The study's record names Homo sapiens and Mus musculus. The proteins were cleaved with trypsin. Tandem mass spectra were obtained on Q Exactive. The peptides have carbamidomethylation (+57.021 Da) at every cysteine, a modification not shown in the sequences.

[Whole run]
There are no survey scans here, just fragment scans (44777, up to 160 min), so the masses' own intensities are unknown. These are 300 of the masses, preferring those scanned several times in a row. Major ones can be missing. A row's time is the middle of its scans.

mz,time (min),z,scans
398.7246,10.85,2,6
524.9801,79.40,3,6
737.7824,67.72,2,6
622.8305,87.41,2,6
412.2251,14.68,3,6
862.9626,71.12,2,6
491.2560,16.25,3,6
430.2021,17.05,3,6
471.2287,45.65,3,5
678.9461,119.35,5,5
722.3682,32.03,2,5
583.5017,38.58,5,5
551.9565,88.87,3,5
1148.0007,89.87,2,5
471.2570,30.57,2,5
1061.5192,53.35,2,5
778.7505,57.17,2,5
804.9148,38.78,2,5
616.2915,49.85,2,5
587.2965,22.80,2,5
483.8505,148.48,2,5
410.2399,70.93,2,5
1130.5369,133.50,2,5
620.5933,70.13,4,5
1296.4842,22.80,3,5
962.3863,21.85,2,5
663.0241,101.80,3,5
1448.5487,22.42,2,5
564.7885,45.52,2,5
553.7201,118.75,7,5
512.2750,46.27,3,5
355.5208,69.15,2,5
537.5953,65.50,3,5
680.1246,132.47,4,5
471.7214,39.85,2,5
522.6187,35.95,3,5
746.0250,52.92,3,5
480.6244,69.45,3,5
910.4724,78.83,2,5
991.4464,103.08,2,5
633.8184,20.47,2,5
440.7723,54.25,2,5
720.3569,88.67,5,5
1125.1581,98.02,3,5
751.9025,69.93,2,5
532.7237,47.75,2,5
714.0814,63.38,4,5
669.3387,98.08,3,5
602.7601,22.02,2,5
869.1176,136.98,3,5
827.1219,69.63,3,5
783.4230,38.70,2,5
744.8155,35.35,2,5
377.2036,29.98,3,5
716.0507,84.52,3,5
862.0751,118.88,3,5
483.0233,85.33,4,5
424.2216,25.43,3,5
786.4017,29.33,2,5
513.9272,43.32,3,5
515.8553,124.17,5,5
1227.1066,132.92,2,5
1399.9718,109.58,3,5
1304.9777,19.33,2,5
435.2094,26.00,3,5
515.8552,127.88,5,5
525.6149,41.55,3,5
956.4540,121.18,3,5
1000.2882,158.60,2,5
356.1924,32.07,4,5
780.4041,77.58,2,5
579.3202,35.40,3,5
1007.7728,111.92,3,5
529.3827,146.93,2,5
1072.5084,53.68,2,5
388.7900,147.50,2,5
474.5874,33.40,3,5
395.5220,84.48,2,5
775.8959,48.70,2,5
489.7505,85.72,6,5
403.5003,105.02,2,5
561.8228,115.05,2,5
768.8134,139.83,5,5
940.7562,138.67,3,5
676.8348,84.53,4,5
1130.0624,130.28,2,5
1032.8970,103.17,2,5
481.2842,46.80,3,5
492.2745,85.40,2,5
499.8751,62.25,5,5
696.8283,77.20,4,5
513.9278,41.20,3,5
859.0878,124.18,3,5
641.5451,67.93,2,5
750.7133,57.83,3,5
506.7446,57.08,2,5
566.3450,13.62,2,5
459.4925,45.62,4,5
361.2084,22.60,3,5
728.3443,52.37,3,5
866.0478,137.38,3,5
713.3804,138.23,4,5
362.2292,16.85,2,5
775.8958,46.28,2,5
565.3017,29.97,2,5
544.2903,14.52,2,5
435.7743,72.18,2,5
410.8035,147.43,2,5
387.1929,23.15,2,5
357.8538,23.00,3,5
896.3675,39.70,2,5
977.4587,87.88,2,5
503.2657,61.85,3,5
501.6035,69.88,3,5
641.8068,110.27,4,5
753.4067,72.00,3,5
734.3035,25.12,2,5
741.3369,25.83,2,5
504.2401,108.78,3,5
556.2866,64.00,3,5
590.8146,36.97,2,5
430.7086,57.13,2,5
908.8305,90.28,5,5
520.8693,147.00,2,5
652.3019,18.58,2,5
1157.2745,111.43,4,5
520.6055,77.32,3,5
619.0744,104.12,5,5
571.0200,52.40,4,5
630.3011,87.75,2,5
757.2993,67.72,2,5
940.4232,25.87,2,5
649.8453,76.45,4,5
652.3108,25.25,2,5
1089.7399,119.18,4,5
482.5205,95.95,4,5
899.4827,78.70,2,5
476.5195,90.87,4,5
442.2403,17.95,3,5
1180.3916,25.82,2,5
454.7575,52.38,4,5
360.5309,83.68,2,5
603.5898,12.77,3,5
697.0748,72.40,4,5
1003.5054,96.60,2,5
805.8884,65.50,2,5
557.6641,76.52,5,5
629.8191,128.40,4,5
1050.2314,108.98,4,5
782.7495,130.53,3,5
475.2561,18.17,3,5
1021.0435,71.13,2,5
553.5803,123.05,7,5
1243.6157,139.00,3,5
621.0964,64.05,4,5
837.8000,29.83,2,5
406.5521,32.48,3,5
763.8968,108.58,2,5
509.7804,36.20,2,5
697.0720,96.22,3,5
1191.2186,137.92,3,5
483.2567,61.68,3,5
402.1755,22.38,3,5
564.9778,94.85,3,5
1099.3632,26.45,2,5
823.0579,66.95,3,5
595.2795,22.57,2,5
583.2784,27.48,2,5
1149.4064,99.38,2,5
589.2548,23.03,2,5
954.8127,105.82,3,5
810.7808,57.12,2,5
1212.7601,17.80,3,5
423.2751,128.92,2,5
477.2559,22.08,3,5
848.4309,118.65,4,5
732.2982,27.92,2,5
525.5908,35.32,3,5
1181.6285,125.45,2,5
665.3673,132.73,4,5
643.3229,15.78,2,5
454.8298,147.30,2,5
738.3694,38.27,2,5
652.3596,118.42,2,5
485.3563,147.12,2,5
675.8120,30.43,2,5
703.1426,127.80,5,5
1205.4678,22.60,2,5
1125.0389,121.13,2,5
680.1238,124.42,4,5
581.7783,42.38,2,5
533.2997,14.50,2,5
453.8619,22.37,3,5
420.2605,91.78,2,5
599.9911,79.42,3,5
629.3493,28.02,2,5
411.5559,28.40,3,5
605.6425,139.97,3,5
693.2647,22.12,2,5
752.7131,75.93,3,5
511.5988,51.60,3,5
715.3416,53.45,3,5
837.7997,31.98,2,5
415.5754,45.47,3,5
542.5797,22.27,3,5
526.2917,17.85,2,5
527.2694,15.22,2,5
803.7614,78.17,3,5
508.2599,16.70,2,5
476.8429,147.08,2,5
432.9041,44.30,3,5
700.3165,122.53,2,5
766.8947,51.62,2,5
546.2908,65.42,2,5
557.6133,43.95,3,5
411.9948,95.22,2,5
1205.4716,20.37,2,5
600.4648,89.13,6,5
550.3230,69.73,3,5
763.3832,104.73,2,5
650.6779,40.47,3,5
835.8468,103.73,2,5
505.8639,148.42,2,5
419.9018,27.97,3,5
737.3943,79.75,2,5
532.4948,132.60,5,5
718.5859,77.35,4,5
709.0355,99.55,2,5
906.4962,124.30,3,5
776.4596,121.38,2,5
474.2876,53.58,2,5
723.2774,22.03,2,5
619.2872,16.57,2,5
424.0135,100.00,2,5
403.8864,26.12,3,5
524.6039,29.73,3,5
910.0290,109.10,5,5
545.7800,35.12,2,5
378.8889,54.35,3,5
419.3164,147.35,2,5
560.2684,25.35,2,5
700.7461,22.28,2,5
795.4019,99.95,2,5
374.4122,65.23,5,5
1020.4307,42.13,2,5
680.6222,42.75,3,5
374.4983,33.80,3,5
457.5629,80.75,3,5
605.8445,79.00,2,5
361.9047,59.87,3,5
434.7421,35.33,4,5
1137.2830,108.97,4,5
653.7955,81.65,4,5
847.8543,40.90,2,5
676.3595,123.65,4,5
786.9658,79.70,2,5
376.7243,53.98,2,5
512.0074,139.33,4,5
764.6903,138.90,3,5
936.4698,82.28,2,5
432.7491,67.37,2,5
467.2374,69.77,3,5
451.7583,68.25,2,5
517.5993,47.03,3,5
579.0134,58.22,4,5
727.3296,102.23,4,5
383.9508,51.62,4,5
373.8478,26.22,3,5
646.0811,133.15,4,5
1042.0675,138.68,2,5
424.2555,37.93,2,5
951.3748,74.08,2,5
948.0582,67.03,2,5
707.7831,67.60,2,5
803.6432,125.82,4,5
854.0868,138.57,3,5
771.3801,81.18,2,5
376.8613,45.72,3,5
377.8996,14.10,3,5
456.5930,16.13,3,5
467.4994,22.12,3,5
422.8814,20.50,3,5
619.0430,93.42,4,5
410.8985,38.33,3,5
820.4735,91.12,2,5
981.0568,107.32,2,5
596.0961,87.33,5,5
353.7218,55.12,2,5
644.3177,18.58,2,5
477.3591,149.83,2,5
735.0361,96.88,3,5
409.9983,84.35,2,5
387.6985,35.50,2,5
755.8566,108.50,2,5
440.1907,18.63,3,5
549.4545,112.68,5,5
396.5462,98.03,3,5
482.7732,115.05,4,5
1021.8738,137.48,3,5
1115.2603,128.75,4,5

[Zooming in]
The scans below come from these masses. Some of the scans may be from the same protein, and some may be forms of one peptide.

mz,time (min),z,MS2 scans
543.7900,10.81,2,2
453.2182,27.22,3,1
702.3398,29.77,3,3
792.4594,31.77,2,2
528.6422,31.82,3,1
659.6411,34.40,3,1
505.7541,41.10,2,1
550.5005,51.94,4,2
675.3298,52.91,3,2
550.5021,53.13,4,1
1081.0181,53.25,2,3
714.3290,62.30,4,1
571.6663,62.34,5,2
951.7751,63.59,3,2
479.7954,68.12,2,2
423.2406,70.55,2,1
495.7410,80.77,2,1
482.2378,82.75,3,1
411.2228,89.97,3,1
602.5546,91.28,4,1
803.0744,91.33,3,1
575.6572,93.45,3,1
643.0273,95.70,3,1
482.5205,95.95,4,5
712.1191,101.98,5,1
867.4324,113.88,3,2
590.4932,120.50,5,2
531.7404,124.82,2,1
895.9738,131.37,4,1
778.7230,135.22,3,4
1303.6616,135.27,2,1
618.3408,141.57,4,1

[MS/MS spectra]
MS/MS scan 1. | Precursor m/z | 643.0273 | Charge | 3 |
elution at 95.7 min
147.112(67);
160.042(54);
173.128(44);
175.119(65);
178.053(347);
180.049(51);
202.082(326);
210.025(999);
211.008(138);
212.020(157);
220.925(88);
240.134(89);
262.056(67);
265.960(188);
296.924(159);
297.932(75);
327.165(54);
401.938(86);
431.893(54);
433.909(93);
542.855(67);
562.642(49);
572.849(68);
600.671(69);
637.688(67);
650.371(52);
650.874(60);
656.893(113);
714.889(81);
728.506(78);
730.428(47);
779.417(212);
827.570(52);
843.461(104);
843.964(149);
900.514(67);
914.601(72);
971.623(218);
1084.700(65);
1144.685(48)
Top hit: GALKEEQRDKLEEILR
P(correct): 90%
Ions assigned: {"175.119": "y1", "650.371": "y10(2+)", "714.889": "y11(2+)", "779.417": "y12(2+)", "843.461": "y13(2+)", "562.642": "y13(3+)", "650.874": "y10(2+) isotope", "843.964": "y13(2+) isotope"}

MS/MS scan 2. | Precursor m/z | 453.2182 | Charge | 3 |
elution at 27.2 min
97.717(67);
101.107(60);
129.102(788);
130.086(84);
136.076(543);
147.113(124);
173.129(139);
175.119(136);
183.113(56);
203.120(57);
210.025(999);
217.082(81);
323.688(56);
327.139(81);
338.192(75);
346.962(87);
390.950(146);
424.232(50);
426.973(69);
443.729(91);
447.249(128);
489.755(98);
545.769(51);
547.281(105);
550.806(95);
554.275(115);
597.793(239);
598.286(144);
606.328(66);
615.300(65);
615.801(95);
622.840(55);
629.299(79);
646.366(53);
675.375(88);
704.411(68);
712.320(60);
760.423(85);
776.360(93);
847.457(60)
Top hit: YSEMSEEKRAK
P(correct): 99%
Ions assigned: {"147.113": "y1", "760.423": "y6", "847.457": "y7", "424.232": "y7(2+)", "489.755": "y8(2+)", "554.275": "y9(2+)", "597.793": "y10(2+)", "129.102": "y1-18", "130.086": "y1-17", "545.769": "y9-17(2+)", "101.107": "imm K", "136.076": "imm Y"}

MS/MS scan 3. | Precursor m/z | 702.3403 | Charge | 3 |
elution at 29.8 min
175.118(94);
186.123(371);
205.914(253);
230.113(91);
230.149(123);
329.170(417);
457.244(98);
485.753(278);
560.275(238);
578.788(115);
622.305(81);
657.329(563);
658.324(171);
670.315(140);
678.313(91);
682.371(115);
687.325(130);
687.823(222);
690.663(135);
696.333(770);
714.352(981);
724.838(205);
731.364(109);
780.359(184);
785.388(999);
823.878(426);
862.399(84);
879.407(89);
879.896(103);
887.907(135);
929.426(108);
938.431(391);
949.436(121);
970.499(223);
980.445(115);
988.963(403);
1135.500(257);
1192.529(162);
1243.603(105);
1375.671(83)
Top hit: KTTQSGQMSGEGKAGPPGGSSR
P(correct): 99%
Ions assigned: {"175.118": "y1", "560.275": "y6", "657.329": "y7", "329.170": "y7(2+)", "714.352": "y8", "785.388": "y9", "457.244": "y10(2+)", "970.499": "y11", "485.753": "y11(2+)", "578.788": "y13(2+)", "1243.603": "y14", "622.305": "y14(2+)", "687.823": "y15(2+)", "780.359": "y17(2+)", "823.878": "y18(2+)", "887.907": "y19(2+)", "938.431": "y20(2+)", "988.963": "y21(2+)", "230.149": "b2", "731.364": "b7", "862.399": "b8", "949.436": "b9", "1135.500": "b11", "1192.529": "b12", "696.333": "b14(2+)", "724.838": "b15(2+)", "879.407": "y19-17(2+)", "929.426": "y20-18(2+)", "980.445": "y21-17(2+)", "687.325": "b14-18(2+)", "186.123": "internal GK", "230.113": "internal TQ"}

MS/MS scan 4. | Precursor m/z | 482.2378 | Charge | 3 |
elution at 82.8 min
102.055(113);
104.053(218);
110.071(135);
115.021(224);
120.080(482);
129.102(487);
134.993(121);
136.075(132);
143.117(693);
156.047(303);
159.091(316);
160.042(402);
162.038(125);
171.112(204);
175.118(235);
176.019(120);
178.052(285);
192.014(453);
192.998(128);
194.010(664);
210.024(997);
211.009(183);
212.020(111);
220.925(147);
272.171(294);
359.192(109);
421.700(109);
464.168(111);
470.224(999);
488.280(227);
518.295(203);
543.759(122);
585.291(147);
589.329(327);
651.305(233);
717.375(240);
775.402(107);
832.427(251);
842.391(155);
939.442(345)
Top hit: GLSTFPGAEHCLR
P(correct): 99%
Ions assigned: {"175.118": "y1", "585.291": "y4", "842.391": "y7", "421.700": "y7(2+)", "939.442": "y8", "470.224": "y8(2+)", "543.759": "y9(2+)", "171.112": "b2", "359.192": "b4", "143.117": "a2", "102.055": "imm E", "110.071": "imm H", "120.080": "imm F"}

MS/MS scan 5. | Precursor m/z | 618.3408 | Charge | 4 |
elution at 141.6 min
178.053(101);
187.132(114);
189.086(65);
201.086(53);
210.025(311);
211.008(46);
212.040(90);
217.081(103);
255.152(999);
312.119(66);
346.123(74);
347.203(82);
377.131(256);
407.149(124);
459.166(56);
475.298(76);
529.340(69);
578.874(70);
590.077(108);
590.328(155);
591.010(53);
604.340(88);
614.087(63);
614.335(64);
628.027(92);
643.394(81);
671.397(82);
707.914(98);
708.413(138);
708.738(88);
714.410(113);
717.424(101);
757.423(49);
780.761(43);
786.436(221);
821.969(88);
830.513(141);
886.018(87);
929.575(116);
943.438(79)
Top hit: [Acetyl]-ASEELQKDLEEVKVLLEKATR
P(correct): 99%
Ions assigned: {"347.203": "y3", "475.298": "y4", "604.340": "y5", "717.424": "y6", "830.513": "y7", "929.575": "y8", "529.340": "y9(2+)", "578.874": "y10(2+)", "643.394": "y11(2+)", "707.914": "y12(2+)", "821.969": "y14(2+)", "886.018": "y15(2+)", "591.010": "y15(3+)", "671.397": "y17(3+)", "714.410": "y18(3+)", "757.423": "y19(3+)", "786.436": "y20(3+)", "590.077": "y20(4+)", "201.086": "b2", "943.438": "b8", "312.119": "b3-18", "614.087": "precursor-17(4+)", "346.123": "internal SEE", "590.328": "y20(4+) isotope", "614.335": "precursor-17(4+) isotope", "708.413": "y12(2+) isotope"}

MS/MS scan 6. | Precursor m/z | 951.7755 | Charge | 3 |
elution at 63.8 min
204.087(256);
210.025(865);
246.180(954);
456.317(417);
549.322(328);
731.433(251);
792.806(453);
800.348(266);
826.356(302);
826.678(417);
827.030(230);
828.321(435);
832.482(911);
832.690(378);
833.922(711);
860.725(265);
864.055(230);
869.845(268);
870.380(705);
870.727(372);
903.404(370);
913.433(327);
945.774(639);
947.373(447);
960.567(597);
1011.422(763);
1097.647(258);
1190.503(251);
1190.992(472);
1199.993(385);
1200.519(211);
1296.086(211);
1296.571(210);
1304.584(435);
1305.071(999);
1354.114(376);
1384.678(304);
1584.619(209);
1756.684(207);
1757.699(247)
Top hit: DEYERHNSYTCEATHKTSTSPIVK
P(correct): 90%
Ions assigned: {"246.180": "y2", "456.317": "y4", "731.433": "y7", "832.482": "y8", "960.567": "y9", "1097.647": "y10", "549.322": "y10(2+)", "913.433": "y23(3+)", "1584.619": "b12", "792.806": "b12(2+)", "828.321": "b13(2+)", "1756.684": "b14", "947.373": "b15(2+)", "1011.422": "b16(2+)", "1304.584": "b22(2+)", "1354.114": "b23(2+)", "869.845": "b14-18(2+)", "1190.503": "b20-18(2+)", "1190.992": "b20-17(2+)", "945.774": "precursor-18(3+)", "1757.699": "b14 isotope"}

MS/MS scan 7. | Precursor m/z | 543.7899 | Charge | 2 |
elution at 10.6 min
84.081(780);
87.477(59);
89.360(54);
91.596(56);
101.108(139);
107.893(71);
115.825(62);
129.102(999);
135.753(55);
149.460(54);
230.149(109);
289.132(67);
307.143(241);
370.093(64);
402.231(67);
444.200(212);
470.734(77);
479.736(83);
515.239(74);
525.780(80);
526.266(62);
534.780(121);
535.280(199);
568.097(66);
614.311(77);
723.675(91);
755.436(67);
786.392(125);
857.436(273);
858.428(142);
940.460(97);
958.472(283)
Top hit: KTATAVAHCK
P(correct): 99%
Ions assigned: {"307.143": "y2", "444.200": "y3", "515.239": "y4", "614.311": "y5", "786.392": "y7", "857.436": "y8", "958.472": "y9", "479.736": "y9(2+)", "230.149": "b2", "402.231": "b4", "940.460": "b9", "470.734": "b9(2+)", "129.102": "y1-18", "289.132": "y2-18", "101.108": "a1", "534.780": "precursor-18(2+)", "535.280": "precursor-17(2+)", "84.081": "imm K-17"}

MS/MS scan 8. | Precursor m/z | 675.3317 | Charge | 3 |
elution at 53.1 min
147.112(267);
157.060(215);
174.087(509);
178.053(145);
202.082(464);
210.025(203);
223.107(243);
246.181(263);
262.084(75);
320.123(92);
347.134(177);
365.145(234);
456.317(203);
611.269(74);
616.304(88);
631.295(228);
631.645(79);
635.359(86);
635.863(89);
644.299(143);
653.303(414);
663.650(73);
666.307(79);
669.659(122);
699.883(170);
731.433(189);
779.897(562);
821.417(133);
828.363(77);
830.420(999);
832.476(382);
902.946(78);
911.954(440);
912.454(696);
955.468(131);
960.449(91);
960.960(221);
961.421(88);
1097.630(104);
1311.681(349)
Relative to scan 6, this peptide measures about 829.33 Da lighter. The peaks in common include scan 6's y2, y4, y7, y8 and y10.
Top hit: NSYTCEATHKTSTSPIVK
P(correct): 99%
Ions assigned: {"147.112": "y1", "246.181": "y2", "456.317": "y4", "731.433": "y7", "832.476": "y8", "1097.630": "y10", "635.359": "y12(2+)", "699.883": "y13(2+)", "779.897": "y14(2+)", "830.420": "y15(2+)", "911.954": "y16(2+)", "955.468": "y17(2+)", "202.082": "b2", "365.145": "b3", "821.417": "y15-18(2+)", "902.946": "y16-18(2+)", "347.134": "b3-18", "174.087": "a2", "669.659": "precursor-17(3+)", "262.084": "internal TC", "635.863": "y12(2+) isotope", "912.454": "y16(2+) isotope"}

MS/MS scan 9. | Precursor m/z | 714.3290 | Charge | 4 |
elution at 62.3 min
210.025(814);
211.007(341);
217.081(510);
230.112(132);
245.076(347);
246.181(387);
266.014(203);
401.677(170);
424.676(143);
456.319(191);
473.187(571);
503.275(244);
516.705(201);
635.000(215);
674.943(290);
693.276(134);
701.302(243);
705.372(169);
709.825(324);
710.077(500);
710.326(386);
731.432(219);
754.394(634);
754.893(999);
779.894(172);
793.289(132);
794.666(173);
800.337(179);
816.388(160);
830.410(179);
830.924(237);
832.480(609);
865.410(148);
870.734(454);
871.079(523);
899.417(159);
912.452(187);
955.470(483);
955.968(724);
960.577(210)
Compared with scan 6, this peptide measures about 0.98 Da heavier. The peaks in common include scan 6's y2, y4, y7, y8 and y9. Moved by the same mass, divided by the ion's charge: scan 6's b12(2+) to 793.289.
Top hit: DEYERHN[Deamidated]SYTCEATHKTSTSPIVK
P(correct): 95%
Ions assigned: {"246.181": "y2", "456.319": "y4", "731.432": "y7", "832.480": "y8", "960.577": "y9", "779.894": "y14(2+)", "830.410": "y15(2+)", "955.470": "y17(2+)", "816.388": "y21(3+)", "870.734": "y22(3+)", "245.076": "b2", "693.276": "b5", "473.187": "b7(2+)", "516.705": "b8(2+)", "793.289": "b12(2+)", "674.943": "b16(3+)", "800.337": "b20(3+)", "217.081": "a2", "709.825": "precursor-18(4+)", "710.077": "precursor-17(4+)", "710.326": "precursor-17(4+) isotope", "955.968": "y17(2+) isotope"}

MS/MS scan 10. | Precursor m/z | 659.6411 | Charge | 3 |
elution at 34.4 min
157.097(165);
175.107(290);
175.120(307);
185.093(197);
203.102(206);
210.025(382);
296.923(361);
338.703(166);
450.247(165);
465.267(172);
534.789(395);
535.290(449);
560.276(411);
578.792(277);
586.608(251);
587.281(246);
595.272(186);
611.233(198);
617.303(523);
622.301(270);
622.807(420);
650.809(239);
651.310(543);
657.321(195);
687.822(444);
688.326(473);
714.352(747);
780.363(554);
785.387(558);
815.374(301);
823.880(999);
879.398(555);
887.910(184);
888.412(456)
Relative to scan 3, this peptide measures about 128.10 Da lighter. Recurring here: scan 3's y8, y9, y13(2+), y14(2+), y15(2+), y17(2+), y18(2+) and y19(2+).
Top hit: TTQSGQMSGEGKAGPPGGSSR
P(correct): 99%
Ions assigned: {"175.120": "y1", "560.276": "y6", "657.321": "y7", "714.352": "y8", "785.387": "y9", "578.792": "y13(2+)", "622.301": "y14(2+)", "687.822": "y15(2+)", "780.363": "y17(2+)", "823.880": "y18(2+)", "887.910": "y19(2+)", "203.102": "b2", "815.374": "y18-17(2+)", "879.398": "y19-17(2+)", "185.093": "b2-18", "175.107": "a2", "688.326": "y15(2+) isotope"}

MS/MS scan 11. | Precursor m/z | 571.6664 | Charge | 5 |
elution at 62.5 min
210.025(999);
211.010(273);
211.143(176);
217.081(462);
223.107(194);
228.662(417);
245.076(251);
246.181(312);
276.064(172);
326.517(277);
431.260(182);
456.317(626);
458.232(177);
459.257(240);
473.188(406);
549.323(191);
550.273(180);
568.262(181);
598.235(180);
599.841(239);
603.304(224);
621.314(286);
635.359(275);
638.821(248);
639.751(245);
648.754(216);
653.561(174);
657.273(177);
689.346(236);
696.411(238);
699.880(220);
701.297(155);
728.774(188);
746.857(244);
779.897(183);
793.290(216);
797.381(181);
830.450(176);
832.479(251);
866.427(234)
The same neutral mass as scan 9, in a different charge state and at about the same time. Recurring here: scan 9's b2, b7(2+), b12(2+), y2, y4, y8 and y14(2+).
Top hit: DEYERHN[Deamidated]SYTCEATHKTSTSPIVK
P(correct): 85%
Ions assigned: {"246.181": "y2", "456.317": "y4", "228.662": "y4(2+)", "832.479": "y8", "549.323": "y10(2+)", "599.841": "y11(2+)", "635.359": "y12(2+)", "699.880": "y13(2+)", "779.897": "y14(2+)", "245.076": "b2", "473.188": "b7(2+)", "598.235": "b9(2+)", "648.754": "b10(2+)", "728.774": "b11(2+)", "793.290": "b12(2+)", "639.751": "b10-18(2+)", "217.081": "a2", "568.262": "precursor-17(5+)", "211.143": "internal PI"}

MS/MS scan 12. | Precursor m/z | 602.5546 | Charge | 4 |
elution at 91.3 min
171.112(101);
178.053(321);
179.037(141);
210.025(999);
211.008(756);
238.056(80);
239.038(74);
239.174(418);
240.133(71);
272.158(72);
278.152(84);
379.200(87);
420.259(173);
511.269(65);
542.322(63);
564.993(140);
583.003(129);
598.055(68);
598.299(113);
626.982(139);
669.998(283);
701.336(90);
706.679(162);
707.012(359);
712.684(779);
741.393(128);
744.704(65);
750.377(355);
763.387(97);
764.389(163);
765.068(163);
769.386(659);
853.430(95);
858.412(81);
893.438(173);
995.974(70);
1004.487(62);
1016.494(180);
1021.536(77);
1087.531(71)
Top hit: TGIQEMREALQEKEEQKTMK
P(correct): 99%
Ions assigned: {"278.152": "y2", "379.200": "y3", "764.389": "y6", "893.438": "y7", "1021.536": "y8", "511.269": "y8(2+)", "626.982": "y15(3+)", "1004.487": "y16(2+)", "669.998": "y16(3+)", "712.684": "y17(3+)", "750.377": "y18(3+)", "769.386": "y19(3+)", "272.158": "b3", "995.974": "y16-17(2+)", "598.055": "precursor-18(4+)", "598.299": "precursor-17(4+)", "171.112": "internal GI"}

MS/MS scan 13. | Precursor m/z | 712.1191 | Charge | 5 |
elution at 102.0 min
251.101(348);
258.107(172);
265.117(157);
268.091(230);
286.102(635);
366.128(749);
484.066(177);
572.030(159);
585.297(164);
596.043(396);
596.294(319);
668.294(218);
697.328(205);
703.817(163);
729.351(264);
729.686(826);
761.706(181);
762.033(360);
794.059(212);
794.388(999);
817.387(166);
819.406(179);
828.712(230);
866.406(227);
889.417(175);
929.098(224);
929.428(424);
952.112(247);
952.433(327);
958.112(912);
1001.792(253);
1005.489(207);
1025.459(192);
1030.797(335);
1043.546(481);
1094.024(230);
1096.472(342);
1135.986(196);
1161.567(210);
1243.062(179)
Top hit: DSTYSMSSTLTLTKDEYERHNSYTCEATHK isolated at M+1
P(correct): 55%
Ions assigned: {"585.297": "y5", "1096.472": "y9", "286.102": "b3-18"}

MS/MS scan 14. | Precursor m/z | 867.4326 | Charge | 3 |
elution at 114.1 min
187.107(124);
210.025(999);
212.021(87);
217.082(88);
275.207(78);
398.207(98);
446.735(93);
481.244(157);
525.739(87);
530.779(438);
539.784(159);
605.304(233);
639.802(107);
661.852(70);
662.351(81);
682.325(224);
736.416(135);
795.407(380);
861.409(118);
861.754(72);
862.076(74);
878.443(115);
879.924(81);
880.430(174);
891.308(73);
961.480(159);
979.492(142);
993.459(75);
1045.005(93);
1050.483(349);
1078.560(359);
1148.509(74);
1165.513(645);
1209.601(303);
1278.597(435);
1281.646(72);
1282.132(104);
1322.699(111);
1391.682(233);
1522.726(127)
Top hit: GRPNAADLPSVMLLNGDCSENLKK isolated at M+1
P(correct): 90%
Ions assigned: {"275.207": "y2", "878.443": "y7", "993.459": "y8", "1050.483": "y9", "525.739": "y9(2+)", "682.325": "b7", "795.407": "b8", "398.207": "b8(2+)", "446.735": "b9(2+)", "979.492": "b10", "1078.560": "b11", "539.784": "b11(2+)", "1209.601": "b12", "605.304": "b12(2+)", "1322.699": "b13", "661.852": "b13(2+)", "861.409": "y7-17", "961.480": "b10-18", "481.244": "b10-18(2+)", "530.779": "b11-18(2+)", "187.107": "internal SV", "217.082": "internal SE", "662.351": "b13(2+) isotope"}

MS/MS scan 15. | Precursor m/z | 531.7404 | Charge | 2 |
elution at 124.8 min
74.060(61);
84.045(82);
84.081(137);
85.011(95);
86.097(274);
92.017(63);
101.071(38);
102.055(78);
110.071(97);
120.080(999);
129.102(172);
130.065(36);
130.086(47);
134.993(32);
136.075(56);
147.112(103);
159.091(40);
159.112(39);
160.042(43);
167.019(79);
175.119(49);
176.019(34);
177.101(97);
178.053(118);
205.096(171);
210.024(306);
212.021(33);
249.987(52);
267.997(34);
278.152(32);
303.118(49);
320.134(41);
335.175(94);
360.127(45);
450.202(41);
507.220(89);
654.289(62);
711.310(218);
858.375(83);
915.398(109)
Top hit: FGFGFGN[Deamidated]GMK
P(correct): 99%
Ions assigned: {"147.112": "y1", "278.152": "y2", "335.175": "y3", "450.202": "y4", "507.220": "y5", "654.289": "y6", "711.310": "y7", "858.375": "y8", "915.398": "y9", "205.096": "b2", "129.102": "y1-18", "130.086": "y1-17", "177.101": "a2", "84.081": "imm K-17", "120.080": "imm F"}

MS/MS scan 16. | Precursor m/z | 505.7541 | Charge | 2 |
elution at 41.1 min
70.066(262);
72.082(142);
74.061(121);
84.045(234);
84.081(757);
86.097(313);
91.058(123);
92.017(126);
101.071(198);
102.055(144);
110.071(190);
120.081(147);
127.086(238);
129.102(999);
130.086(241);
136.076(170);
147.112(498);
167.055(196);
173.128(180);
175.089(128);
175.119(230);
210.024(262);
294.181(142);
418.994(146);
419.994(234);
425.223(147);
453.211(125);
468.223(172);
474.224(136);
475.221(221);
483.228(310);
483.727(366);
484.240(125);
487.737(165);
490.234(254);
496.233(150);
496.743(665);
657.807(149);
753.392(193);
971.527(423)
Top hit: QEAEKMFK
P(correct): 99%
Ions assigned: {"147.112": "y1", "294.181": "y2", "425.223": "y3", "753.392": "y6", "129.102": "y1-18", "130.086": "y1-17", "101.071": "a1", "496.743": "precursor-18(2+)", "84.045": "imm E-18", "84.081": "imm K-17", "102.055": "imm E", "120.081": "imm F"}

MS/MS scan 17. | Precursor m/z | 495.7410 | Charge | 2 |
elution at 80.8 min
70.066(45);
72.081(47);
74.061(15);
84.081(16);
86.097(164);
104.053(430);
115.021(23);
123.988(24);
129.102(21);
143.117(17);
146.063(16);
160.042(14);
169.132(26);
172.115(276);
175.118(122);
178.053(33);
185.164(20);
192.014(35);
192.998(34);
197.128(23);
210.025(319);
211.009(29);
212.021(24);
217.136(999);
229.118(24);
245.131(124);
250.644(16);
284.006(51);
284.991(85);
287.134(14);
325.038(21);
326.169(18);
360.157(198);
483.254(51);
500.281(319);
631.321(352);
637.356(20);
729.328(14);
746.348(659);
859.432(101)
Top hit: MIDMPVER
P(correct): 99%
Ions assigned: {"175.118": "y1", "500.281": "y4", "250.644": "y4(2+)", "631.321": "y5", "746.348": "y6", "859.432": "y7", "245.131": "b2", "360.157": "b3", "287.134": "y2-17", "483.254": "y4-17", "729.328": "y6-17", "217.136": "a2", "169.132": "internal PV-28", "197.128": "internal PV", "229.118": "internal ID", "326.169": "internal PVE", "70.066": "imm P", "72.081": "imm V", "86.097": "imm L/I", "104.053": "imm M"}

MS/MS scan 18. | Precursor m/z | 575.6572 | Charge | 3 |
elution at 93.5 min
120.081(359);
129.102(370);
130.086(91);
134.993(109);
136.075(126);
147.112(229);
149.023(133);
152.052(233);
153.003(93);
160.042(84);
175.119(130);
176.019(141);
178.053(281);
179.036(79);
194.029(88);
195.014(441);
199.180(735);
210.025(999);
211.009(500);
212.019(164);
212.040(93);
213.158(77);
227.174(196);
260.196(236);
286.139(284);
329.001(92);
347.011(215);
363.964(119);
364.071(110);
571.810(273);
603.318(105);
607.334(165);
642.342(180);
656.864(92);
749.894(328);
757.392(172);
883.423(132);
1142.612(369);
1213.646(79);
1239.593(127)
Top hit: LIADVAPSAIRENDIK
P(correct): 90%
Ions assigned: {"147.112": "y1", "260.196": "y2", "1142.612": "y10", "571.810": "y10(2+)", "1213.646": "y11", "607.334": "y11(2+)", "656.864": "y12(2+)", "749.894": "y14(2+)", "227.174": "b2", "129.102": "y1-18", "130.086": "y1-17", "199.180": "a2", "286.139": "internal ADV"}

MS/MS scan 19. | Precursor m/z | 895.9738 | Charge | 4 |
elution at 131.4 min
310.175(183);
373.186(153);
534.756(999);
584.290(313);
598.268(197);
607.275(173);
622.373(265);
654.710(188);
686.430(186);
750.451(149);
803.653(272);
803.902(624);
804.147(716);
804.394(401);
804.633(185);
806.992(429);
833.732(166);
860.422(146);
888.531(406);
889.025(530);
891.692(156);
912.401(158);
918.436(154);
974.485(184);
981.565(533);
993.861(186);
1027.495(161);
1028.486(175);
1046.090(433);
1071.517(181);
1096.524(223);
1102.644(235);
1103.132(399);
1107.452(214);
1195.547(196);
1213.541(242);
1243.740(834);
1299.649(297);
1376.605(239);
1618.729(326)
Top hit: SSQSIVHSN[Deamidated]GNTYLEWYLQKPGQSPKLLIYK isolated at M+1
P(correct): 70%
Other candidates: SSQSIVHSNGN[Deamidated]TYLEWYLQKPGQSPKLLIYK isolated at M+1 15%
Ions assigned (first sequence): {"310.175": "y2", "1243.740": "y11", "622.373": "y11(2+)", "686.430": "y12(2+)", "750.451": "y13(2+)", "806.992": "y14(2+)", "888.531": "y15(2+)", "981.565": "y16(2+)", "654.710": "y16(3+)", "1046.090": "y17(2+)", "1213.541": "b12", "607.275": "b12(2+)", "1376.605": "b13", "1618.729": "b15", "1195.547": "b12-18", "598.268": "b12-18(2+)", "889.025": "y15(2+) isotope"}

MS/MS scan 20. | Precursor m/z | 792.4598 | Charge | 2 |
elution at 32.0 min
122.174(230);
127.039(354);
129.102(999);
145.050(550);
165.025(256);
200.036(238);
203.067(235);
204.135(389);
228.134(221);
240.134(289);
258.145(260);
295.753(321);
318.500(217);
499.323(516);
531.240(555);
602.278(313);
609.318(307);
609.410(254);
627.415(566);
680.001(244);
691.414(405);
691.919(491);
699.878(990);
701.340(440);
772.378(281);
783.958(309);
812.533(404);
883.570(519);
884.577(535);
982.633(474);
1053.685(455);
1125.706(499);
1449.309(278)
Top hit: SDEKAAVAGKKPVVGK
P(correct): 99%
Ions assigned: {"204.135": "y2", "499.323": "y5", "627.415": "y6", "812.533": "y8", "883.570": "y9", "982.633": "y10", "1053.685": "y11", "203.067": "b2", "531.240": "b5", "602.278": "b6", "701.340": "b7", "772.378": "b8", "129.102": "y1-18", "783.958": "precursor-17(2+)", "228.134": "internal VAG", "240.134": "internal EK-18", "258.145": "internal EK", "884.577": "y9 isotope"}

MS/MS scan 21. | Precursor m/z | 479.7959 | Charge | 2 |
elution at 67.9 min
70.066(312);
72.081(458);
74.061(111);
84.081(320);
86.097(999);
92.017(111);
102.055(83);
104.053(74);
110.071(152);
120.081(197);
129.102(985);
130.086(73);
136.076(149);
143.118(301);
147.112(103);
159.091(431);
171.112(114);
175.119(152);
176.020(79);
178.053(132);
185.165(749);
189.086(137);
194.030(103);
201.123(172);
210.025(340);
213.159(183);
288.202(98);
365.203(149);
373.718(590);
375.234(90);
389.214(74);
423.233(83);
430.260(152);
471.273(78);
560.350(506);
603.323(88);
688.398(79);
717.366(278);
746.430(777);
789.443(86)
Top hit: VIWGKVTR
P(correct): 99%
Ions assigned: {"175.119": "y1", "375.234": "y3", "560.350": "y5", "746.430": "y6", "373.718": "y6(2+)", "430.260": "y7(2+)", "213.159": "b2", "365.203": "y6-17(2+)", "185.165": "a2", "201.123": "internal VT", "471.273": "internal WGKV", "72.081": "imm V", "74.061": "imm T", "84.081": "imm K-17", "86.097": "imm L/I", "159.091": "imm W"}

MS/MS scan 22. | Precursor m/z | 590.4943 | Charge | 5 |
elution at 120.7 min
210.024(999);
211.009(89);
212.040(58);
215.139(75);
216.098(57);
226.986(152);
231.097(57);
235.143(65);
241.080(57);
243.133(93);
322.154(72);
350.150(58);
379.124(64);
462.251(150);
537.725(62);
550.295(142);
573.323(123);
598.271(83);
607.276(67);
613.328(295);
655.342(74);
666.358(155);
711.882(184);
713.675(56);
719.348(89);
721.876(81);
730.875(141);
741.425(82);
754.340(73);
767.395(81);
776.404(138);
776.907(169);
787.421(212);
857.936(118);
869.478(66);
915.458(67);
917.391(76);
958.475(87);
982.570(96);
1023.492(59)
Top hit: SSQSIVHSNGNTYLEWYLQKPGQSPK
P(correct): 90%
Ions assigned: {"613.328": "y6", "741.425": "y7", "869.478": "y8", "982.570": "y9", "573.323": "y10(2+)", "666.358": "y11(2+)", "730.875": "y12(2+)", "787.421": "y13(2+)", "721.876": "y12-18(2+)", "598.271": "b12-17(2+)"}

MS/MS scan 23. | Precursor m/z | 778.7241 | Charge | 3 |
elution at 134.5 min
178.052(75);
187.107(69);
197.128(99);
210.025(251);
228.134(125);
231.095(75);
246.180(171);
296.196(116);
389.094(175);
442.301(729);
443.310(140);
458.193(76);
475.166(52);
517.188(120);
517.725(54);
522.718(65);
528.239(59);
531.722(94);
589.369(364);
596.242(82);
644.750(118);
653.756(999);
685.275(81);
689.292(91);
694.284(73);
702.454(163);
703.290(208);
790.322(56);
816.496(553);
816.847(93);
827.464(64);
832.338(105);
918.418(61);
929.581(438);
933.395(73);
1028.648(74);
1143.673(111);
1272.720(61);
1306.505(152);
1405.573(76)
Top hit: VLRYQREIQGGYMDMYRR
P(correct): 60%
Ions assigned: {"517.725": "y7(2+)", "816.496": "b6"}

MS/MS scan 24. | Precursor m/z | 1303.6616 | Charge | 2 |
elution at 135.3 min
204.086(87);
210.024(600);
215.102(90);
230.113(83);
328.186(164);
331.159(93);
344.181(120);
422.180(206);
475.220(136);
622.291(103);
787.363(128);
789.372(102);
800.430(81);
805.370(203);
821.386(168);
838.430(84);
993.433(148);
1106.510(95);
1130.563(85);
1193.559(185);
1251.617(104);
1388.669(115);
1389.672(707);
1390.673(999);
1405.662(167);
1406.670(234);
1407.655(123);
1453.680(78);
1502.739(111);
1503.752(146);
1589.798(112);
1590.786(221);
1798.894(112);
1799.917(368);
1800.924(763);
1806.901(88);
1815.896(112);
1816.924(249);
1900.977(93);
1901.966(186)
Top hit: DFLMAQTPLSLPVSLGDQASISCR
P(correct): 90%
Ions assigned: {"422.180": "y3", "622.291": "y5", "821.386": "y7", "993.433": "y9", "1106.510": "y10", "1193.559": "y11", "1389.672": "y13", "1502.739": "y14", "1589.798": "y15", "1799.917": "y17", "1900.977": "y18", "789.372": "b7-18", "1390.673": "y13 isotope", "1503.752": "y14 isotope", "1800.924": "y17 isotope", "1901.966": "y18 isotope"}

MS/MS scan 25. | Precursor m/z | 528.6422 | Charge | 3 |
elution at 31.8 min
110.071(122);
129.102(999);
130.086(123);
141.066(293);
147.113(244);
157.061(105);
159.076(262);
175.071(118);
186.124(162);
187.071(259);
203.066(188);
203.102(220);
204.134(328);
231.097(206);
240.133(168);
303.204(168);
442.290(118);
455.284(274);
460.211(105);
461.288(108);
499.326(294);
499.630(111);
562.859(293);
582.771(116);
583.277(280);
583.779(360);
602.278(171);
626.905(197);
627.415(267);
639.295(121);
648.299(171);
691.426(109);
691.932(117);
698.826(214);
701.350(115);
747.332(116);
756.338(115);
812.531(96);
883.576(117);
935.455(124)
The same neutral mass as scan 20, in a different charge state and at about the same time. Shared peaks include scan 20's b2, b6, b7, y2, y5, y6, y8 and y9.
Top hit: SDEKAAVAGKKPVVGK
P(correct): 99%
Ions assigned: {"147.113": "y1", "204.134": "y2", "303.204": "y3", "499.326": "y5", "627.415": "y6", "812.531": "y8", "883.576": "y9", "442.290": "y9(2+)", "562.859": "y12(2+)", "626.905": "y13(2+)", "691.426": "y14(2+)", "461.288": "y14(3+)", "499.630": "y15(3+)", "203.066": "b2", "460.211": "b4", "602.278": "b6", "701.350": "b7", "129.102": "y1-18", "130.086": "y1-17", "186.124": "y2-18", "175.071": "a2", "691.932": "y14(2+) isotope"}

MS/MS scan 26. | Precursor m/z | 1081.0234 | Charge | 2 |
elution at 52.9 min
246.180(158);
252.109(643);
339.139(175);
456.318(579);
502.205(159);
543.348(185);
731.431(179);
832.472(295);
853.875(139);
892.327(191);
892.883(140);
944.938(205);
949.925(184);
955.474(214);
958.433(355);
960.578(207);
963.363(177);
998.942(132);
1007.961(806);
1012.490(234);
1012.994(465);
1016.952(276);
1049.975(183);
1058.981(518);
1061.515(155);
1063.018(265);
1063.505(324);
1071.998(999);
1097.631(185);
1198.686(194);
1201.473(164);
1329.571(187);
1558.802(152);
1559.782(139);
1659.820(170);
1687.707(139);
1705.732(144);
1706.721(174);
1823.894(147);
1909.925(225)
Against scan 8, the neutral mass is about 137.06 Da heavier. The peaks in common include that scan's y2, y4, y7, y8, y10 and y17(2+). Shifted by that mass: that scan's b2 to 339.139 (b3 here), b3 to 502.205 (b4 here).
Top hit: HNSYTCEATHKTSTSPIVK
P(correct): 99%
Ions assigned: {"246.180": "y2", "456.318": "y4", "543.348": "y5", "731.431": "y7", "832.472": "y8", "960.578": "y9", "1097.631": "y10", "1198.686": "y11", "1558.802": "y14", "1659.820": "y15", "1909.925": "y17", "955.474": "y17(2+)", "1012.490": "y18(2+)", "252.109": "b2", "339.139": "b3", "502.205": "b4", "892.327": "b7", "963.363": "b8", "1201.473": "b10", "1329.571": "b11", "1705.732": "b15", "958.433": "b17(2+)", "1007.961": "b18(2+)", "1687.707": "b15-18", "892.883": "b16-18(2+)", "949.925": "b17-17(2+)", "1071.998": "precursor-18(2+)", "1012.994": "y18(2+) isotope", "1706.721": "b15 isotope"}

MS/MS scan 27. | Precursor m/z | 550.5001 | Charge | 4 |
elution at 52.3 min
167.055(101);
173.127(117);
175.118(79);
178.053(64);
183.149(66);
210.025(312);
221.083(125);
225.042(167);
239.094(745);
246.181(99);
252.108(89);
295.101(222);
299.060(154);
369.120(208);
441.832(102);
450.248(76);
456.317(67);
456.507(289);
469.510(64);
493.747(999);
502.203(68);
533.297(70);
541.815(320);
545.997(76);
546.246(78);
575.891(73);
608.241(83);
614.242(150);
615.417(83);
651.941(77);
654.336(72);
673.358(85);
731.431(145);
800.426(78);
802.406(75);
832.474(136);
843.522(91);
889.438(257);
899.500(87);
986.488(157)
Top hit: HNSYTCEATHKTSTSPIVK plus a calcium ion in place of two protons (+37.947 Da), site not determined
P(correct): 40%
Ions assigned: {"246.181": "y2", "456.317": "y4", "731.431": "y7", "832.474": "y8", "252.108": "b2", "502.203": "b4", "456.507": "b11(3+)", "614.242": "b16(3+)", "651.941": "b17(3+)", "545.997": "precursor-18(4+)", "546.246": "precursor-17(4+)"}

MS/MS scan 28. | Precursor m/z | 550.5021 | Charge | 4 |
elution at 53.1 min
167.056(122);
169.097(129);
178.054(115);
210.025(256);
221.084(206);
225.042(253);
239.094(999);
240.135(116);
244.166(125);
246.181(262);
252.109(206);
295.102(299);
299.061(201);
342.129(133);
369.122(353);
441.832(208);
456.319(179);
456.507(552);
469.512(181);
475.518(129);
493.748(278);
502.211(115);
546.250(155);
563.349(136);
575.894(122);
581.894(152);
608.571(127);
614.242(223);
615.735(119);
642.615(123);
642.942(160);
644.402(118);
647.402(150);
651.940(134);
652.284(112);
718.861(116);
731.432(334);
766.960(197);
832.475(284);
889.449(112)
Relative to scan 26, this peptide measures about 37.95 Da heavier. The peaks in common include that scan's b2, b4, y2, y4, y7 and y8.
Top hit: HNSYTCEATHKTSTSPIVK and a potassium ion in place of a proton (+37.956 Da), position not fixed by the fragments
P(correct): 90%
Ions assigned: {"246.181": "y2", "456.319": "y4", "644.402": "y6", "731.432": "y7", "832.475": "y8", "718.861": "y13(2+)", "252.109": "b2", "502.211": "b4", "456.507": "b11(3+)", "581.894": "b15(3+)", "614.242": "b16(3+)", "651.940": "b17(3+)", "546.250": "precursor-17(4+)"}

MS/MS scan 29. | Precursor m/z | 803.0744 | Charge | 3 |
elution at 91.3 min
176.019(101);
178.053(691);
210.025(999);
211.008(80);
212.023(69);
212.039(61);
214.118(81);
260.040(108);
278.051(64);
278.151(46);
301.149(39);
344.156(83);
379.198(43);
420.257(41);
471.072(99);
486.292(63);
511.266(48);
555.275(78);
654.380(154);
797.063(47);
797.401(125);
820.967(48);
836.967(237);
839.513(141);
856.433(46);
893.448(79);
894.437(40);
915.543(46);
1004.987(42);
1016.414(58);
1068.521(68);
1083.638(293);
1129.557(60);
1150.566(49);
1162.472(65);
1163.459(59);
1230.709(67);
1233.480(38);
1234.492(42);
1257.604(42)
The same neutral mass as scan 12, in a different charge state and at about the same time. The peaks in common include that scan's y2, y3 and y8(2+).
Top hit: TGIQEMREALQEKEEQKTMK
P(correct): 90%
Ions assigned: {"278.151": "y2", "379.198": "y3", "511.266": "y8(2+)", "1150.566": "y9", "1068.521": "y17(2+)", "1129.557": "b10", "1257.604": "b11", "797.063": "precursor-18(3+)", "797.401": "precursor-18(3+) isotope"}

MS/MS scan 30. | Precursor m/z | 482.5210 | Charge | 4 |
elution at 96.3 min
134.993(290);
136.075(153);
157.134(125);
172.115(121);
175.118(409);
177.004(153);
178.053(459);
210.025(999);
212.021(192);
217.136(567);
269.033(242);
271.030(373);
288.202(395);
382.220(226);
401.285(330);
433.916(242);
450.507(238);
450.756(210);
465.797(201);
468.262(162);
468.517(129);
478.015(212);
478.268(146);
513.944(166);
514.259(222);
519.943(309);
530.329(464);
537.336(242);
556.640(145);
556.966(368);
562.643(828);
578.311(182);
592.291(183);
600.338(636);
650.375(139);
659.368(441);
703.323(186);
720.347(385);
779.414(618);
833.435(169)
Same neutral mass as scan 1, in a different charge state. Shared peaks include that scan's y1, y10(2+), y12(2+) and y13(3+).
Top hit: GALKEEQRDKLEEILR
P(correct): 99%
Ions assigned: {"175.118": "y1", "288.202": "y2", "401.285": "y3", "530.329": "y4", "659.368": "y5", "650.375": "y10(2+)", "433.916": "y10(3+)", "779.414": "y12(2+)", "519.943": "y12(3+)", "562.643": "y13(3+)", "600.338": "y14(3+)", "450.507": "y14(4+)", "468.262": "y15(4+)", "514.259": "b9(2+)", "578.311": "b10(2+)", "478.015": "precursor-18(4+)", "478.268": "precursor-17(4+)", "450.756": "y14(4+) isotope", "468.517": "y15(4+) isotope"}

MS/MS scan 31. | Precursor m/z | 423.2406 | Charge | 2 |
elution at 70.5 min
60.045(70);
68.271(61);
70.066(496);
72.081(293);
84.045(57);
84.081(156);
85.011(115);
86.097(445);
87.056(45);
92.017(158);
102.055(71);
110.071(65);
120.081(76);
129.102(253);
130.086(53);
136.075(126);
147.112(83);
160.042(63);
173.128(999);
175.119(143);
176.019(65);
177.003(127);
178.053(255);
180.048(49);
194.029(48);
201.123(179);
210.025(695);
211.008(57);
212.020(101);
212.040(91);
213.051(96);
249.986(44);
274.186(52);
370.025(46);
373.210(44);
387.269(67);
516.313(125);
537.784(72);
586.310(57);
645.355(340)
Top hit: SIEEIVR
P(correct): 85%
Ions assigned: {"175.119": "y1", "274.186": "y2", "387.269": "y3", "516.313": "y4", "645.355": "y5", "201.123": "b2", "60.045": "a1", "173.128": "a2", "72.081": "imm V", "84.045": "imm E-18", "86.097": "imm L/I", "102.055": "imm E"}

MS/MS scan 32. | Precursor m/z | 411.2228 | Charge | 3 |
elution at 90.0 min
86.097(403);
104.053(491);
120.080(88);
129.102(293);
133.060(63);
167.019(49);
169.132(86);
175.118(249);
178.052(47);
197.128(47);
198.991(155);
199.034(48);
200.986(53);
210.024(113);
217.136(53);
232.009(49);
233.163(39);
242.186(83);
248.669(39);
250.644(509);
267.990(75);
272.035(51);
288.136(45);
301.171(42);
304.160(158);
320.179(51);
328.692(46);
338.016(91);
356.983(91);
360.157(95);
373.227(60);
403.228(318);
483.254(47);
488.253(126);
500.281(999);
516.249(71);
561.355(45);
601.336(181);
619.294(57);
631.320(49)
Against scan 17, the neutral mass is about 241.18 Da heavier. The peaks in common include scan 17's y1, y4, y4(2+) and y5. Moved by the same mass: scan 17's b3 to 601.336 (b5 here).
Top hit: IKMIDMPVER
P(correct): 98%
Ions assigned: {"175.118": "y1", "304.160": "y2", "403.228": "y3", "500.281": "y4", "250.644": "y4(2+)", "631.320": "y5", "242.186": "b2", "373.227": "b3", "601.336": "b5", "301.171": "b5(2+)", "483.254": "y4-17", "169.132": "internal PV-28", "197.128": "internal PV", "360.157": "internal MID", "488.253": "internal KMID", "86.097": "imm L/I", "104.053": "imm M"}

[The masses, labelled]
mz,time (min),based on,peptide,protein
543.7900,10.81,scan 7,KTATAVAHCK,RPS16
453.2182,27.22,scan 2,YSEMSEEKRAK,U2SURP
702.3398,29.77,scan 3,KTTQSGQMSGEGKAGPPGGSSR,CPSF6
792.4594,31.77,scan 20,SDEKAAVAGKKPVVGK,RPL4
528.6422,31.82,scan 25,SDEKAAVAGKKPVVGK,RPL4
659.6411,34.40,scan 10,TTQSGQMSGEGKAGPPGGSSR,CPSF6
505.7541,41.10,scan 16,QEAEKMFK,SNRPA1
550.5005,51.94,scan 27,HNSYTCEATHKTSTSPIVK with a calcium ion in place of two protons (+37.947 Da) (unlocalised) (only a guess),"IgE L chain kappa (A0A0D5ZY64), if the peptide is right"
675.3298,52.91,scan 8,NSYTCEATHKTSTSPIVK,IgE L chain kappa (A0A0D5ZY64)
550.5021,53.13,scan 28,"HNSYTCEATHKTSTSPIVK plus a potassium ion in place of a proton (+37.956 Da), site not determined",IgE L chain kappa (A0A0D5ZY64)
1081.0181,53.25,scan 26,HNSYTCEATHKTSTSPIVK,IgE L chain kappa (A0A0D5ZY64)
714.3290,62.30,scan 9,DEYERHN[Deamidated]SYTCEATHKTSTSPIVK,IgE L chain kappa (A0A0D5ZY64)
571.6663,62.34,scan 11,DEYERHN[Deamidated]SYTCEATHKTSTSPIVK,IgE L chain kappa (A0A0D5ZY64)
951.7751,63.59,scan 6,DEYERHNSYTCEATHKTSTSPIVK,IgE L chain kappa (A0A0D5ZY64)
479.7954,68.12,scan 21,VIWGKVTR,RPL35A
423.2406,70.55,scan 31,SIEEIVR,FEN1
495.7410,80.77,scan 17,MIDMPVER,RNPS1
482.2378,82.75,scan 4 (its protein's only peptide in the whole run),GLSTFPGAEHCLR,NSUN5 (or a close relative) (rests on one peptide)
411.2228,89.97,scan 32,IKMIDMPVER,RNPS1
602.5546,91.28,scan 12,TGIQEMREALQEKEEQKTMK,SF3B2
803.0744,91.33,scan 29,TGIQEMREALQEKEEQKTMK,SF3B2
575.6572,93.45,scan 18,LIADVAPSAIRENDIK,FEN1
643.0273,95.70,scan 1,GALKEEQRDKLEEILR,U2SURP
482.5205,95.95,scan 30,GALKEEQRDKLEEILR,U2SURP
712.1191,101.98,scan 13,DSTYSMSSTLTLTKDEYERHNSYTCEATHK isolated at M+1 (uncertain),"IgE L chain kappa (A0A0D5ZY64), if the peptide is right"
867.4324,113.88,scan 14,GRPNAADLPSVMLLNGDCSENLKK isolated at M+1,Cluh
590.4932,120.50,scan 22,SSQSIVHSNGNTYLEWYLQKPGQSPK,IgE L chain kappa (A0A0D5ZY64)
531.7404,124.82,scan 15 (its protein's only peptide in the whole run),FGFGFGN[Deamidated]GMK,AKAP8L (rests on one peptide)
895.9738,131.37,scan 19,SSQSIVHSN[Deamidated]GNTYLEWYLQKPGQSPKLLIYK isolated at M+1 (uncertain),IgE L chain kappa (A0A0D5ZY64)
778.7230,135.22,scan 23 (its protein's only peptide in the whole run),VLRYQREIQGGYMDMYRR (uncertain),"N4BP3, if the peptide is right (rests on one peptide)"
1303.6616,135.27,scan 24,DFLMAQTPLSLPVSLGDQASISCR,a variant or close relative of IgE L chain kappa (A0A0D5ZY64)
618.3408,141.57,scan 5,[Acetyl]-ASEELQKDLEEVKVLLEKATR,CACYBP

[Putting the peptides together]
- Scans 1, 2 and 30: 2 peptides of U2 snRNP-associated SURP motif-containing protein (U2SURP, O15042, Homo sapiens). These scans cover residues 532-547 and 833-843 of its 1029 residues.
- Scans 3 and 10: 2 peptides of Cleavage and polyadenylation specificity factor subunit 6 (CPSF6, Q16630, Homo sapiens). These scans cover residues 173-194 of its 551 residues.
- Scans 6, 8, 9, 11, 19, 22, 24, 26 and 28: 6 peptides of IgE L chain kappa (A0A0D5ZY64, Mus musculus) or of its close relatives. Scans 13 and 27 may belong here too.
- Scans 17 and 32: 2 peptides of RNA-binding protein with serine-rich domain 1 (RNPS1, Q15287, Homo sapiens). These scans cover residues 187-196 of its 305 residues.
- Scans 18 and 31: 2 peptides of Flap endonuclease 1 (FEN1, P39748, Homo sapiens). These scans cover residues 9-24 and 255-261 of its 380 residues.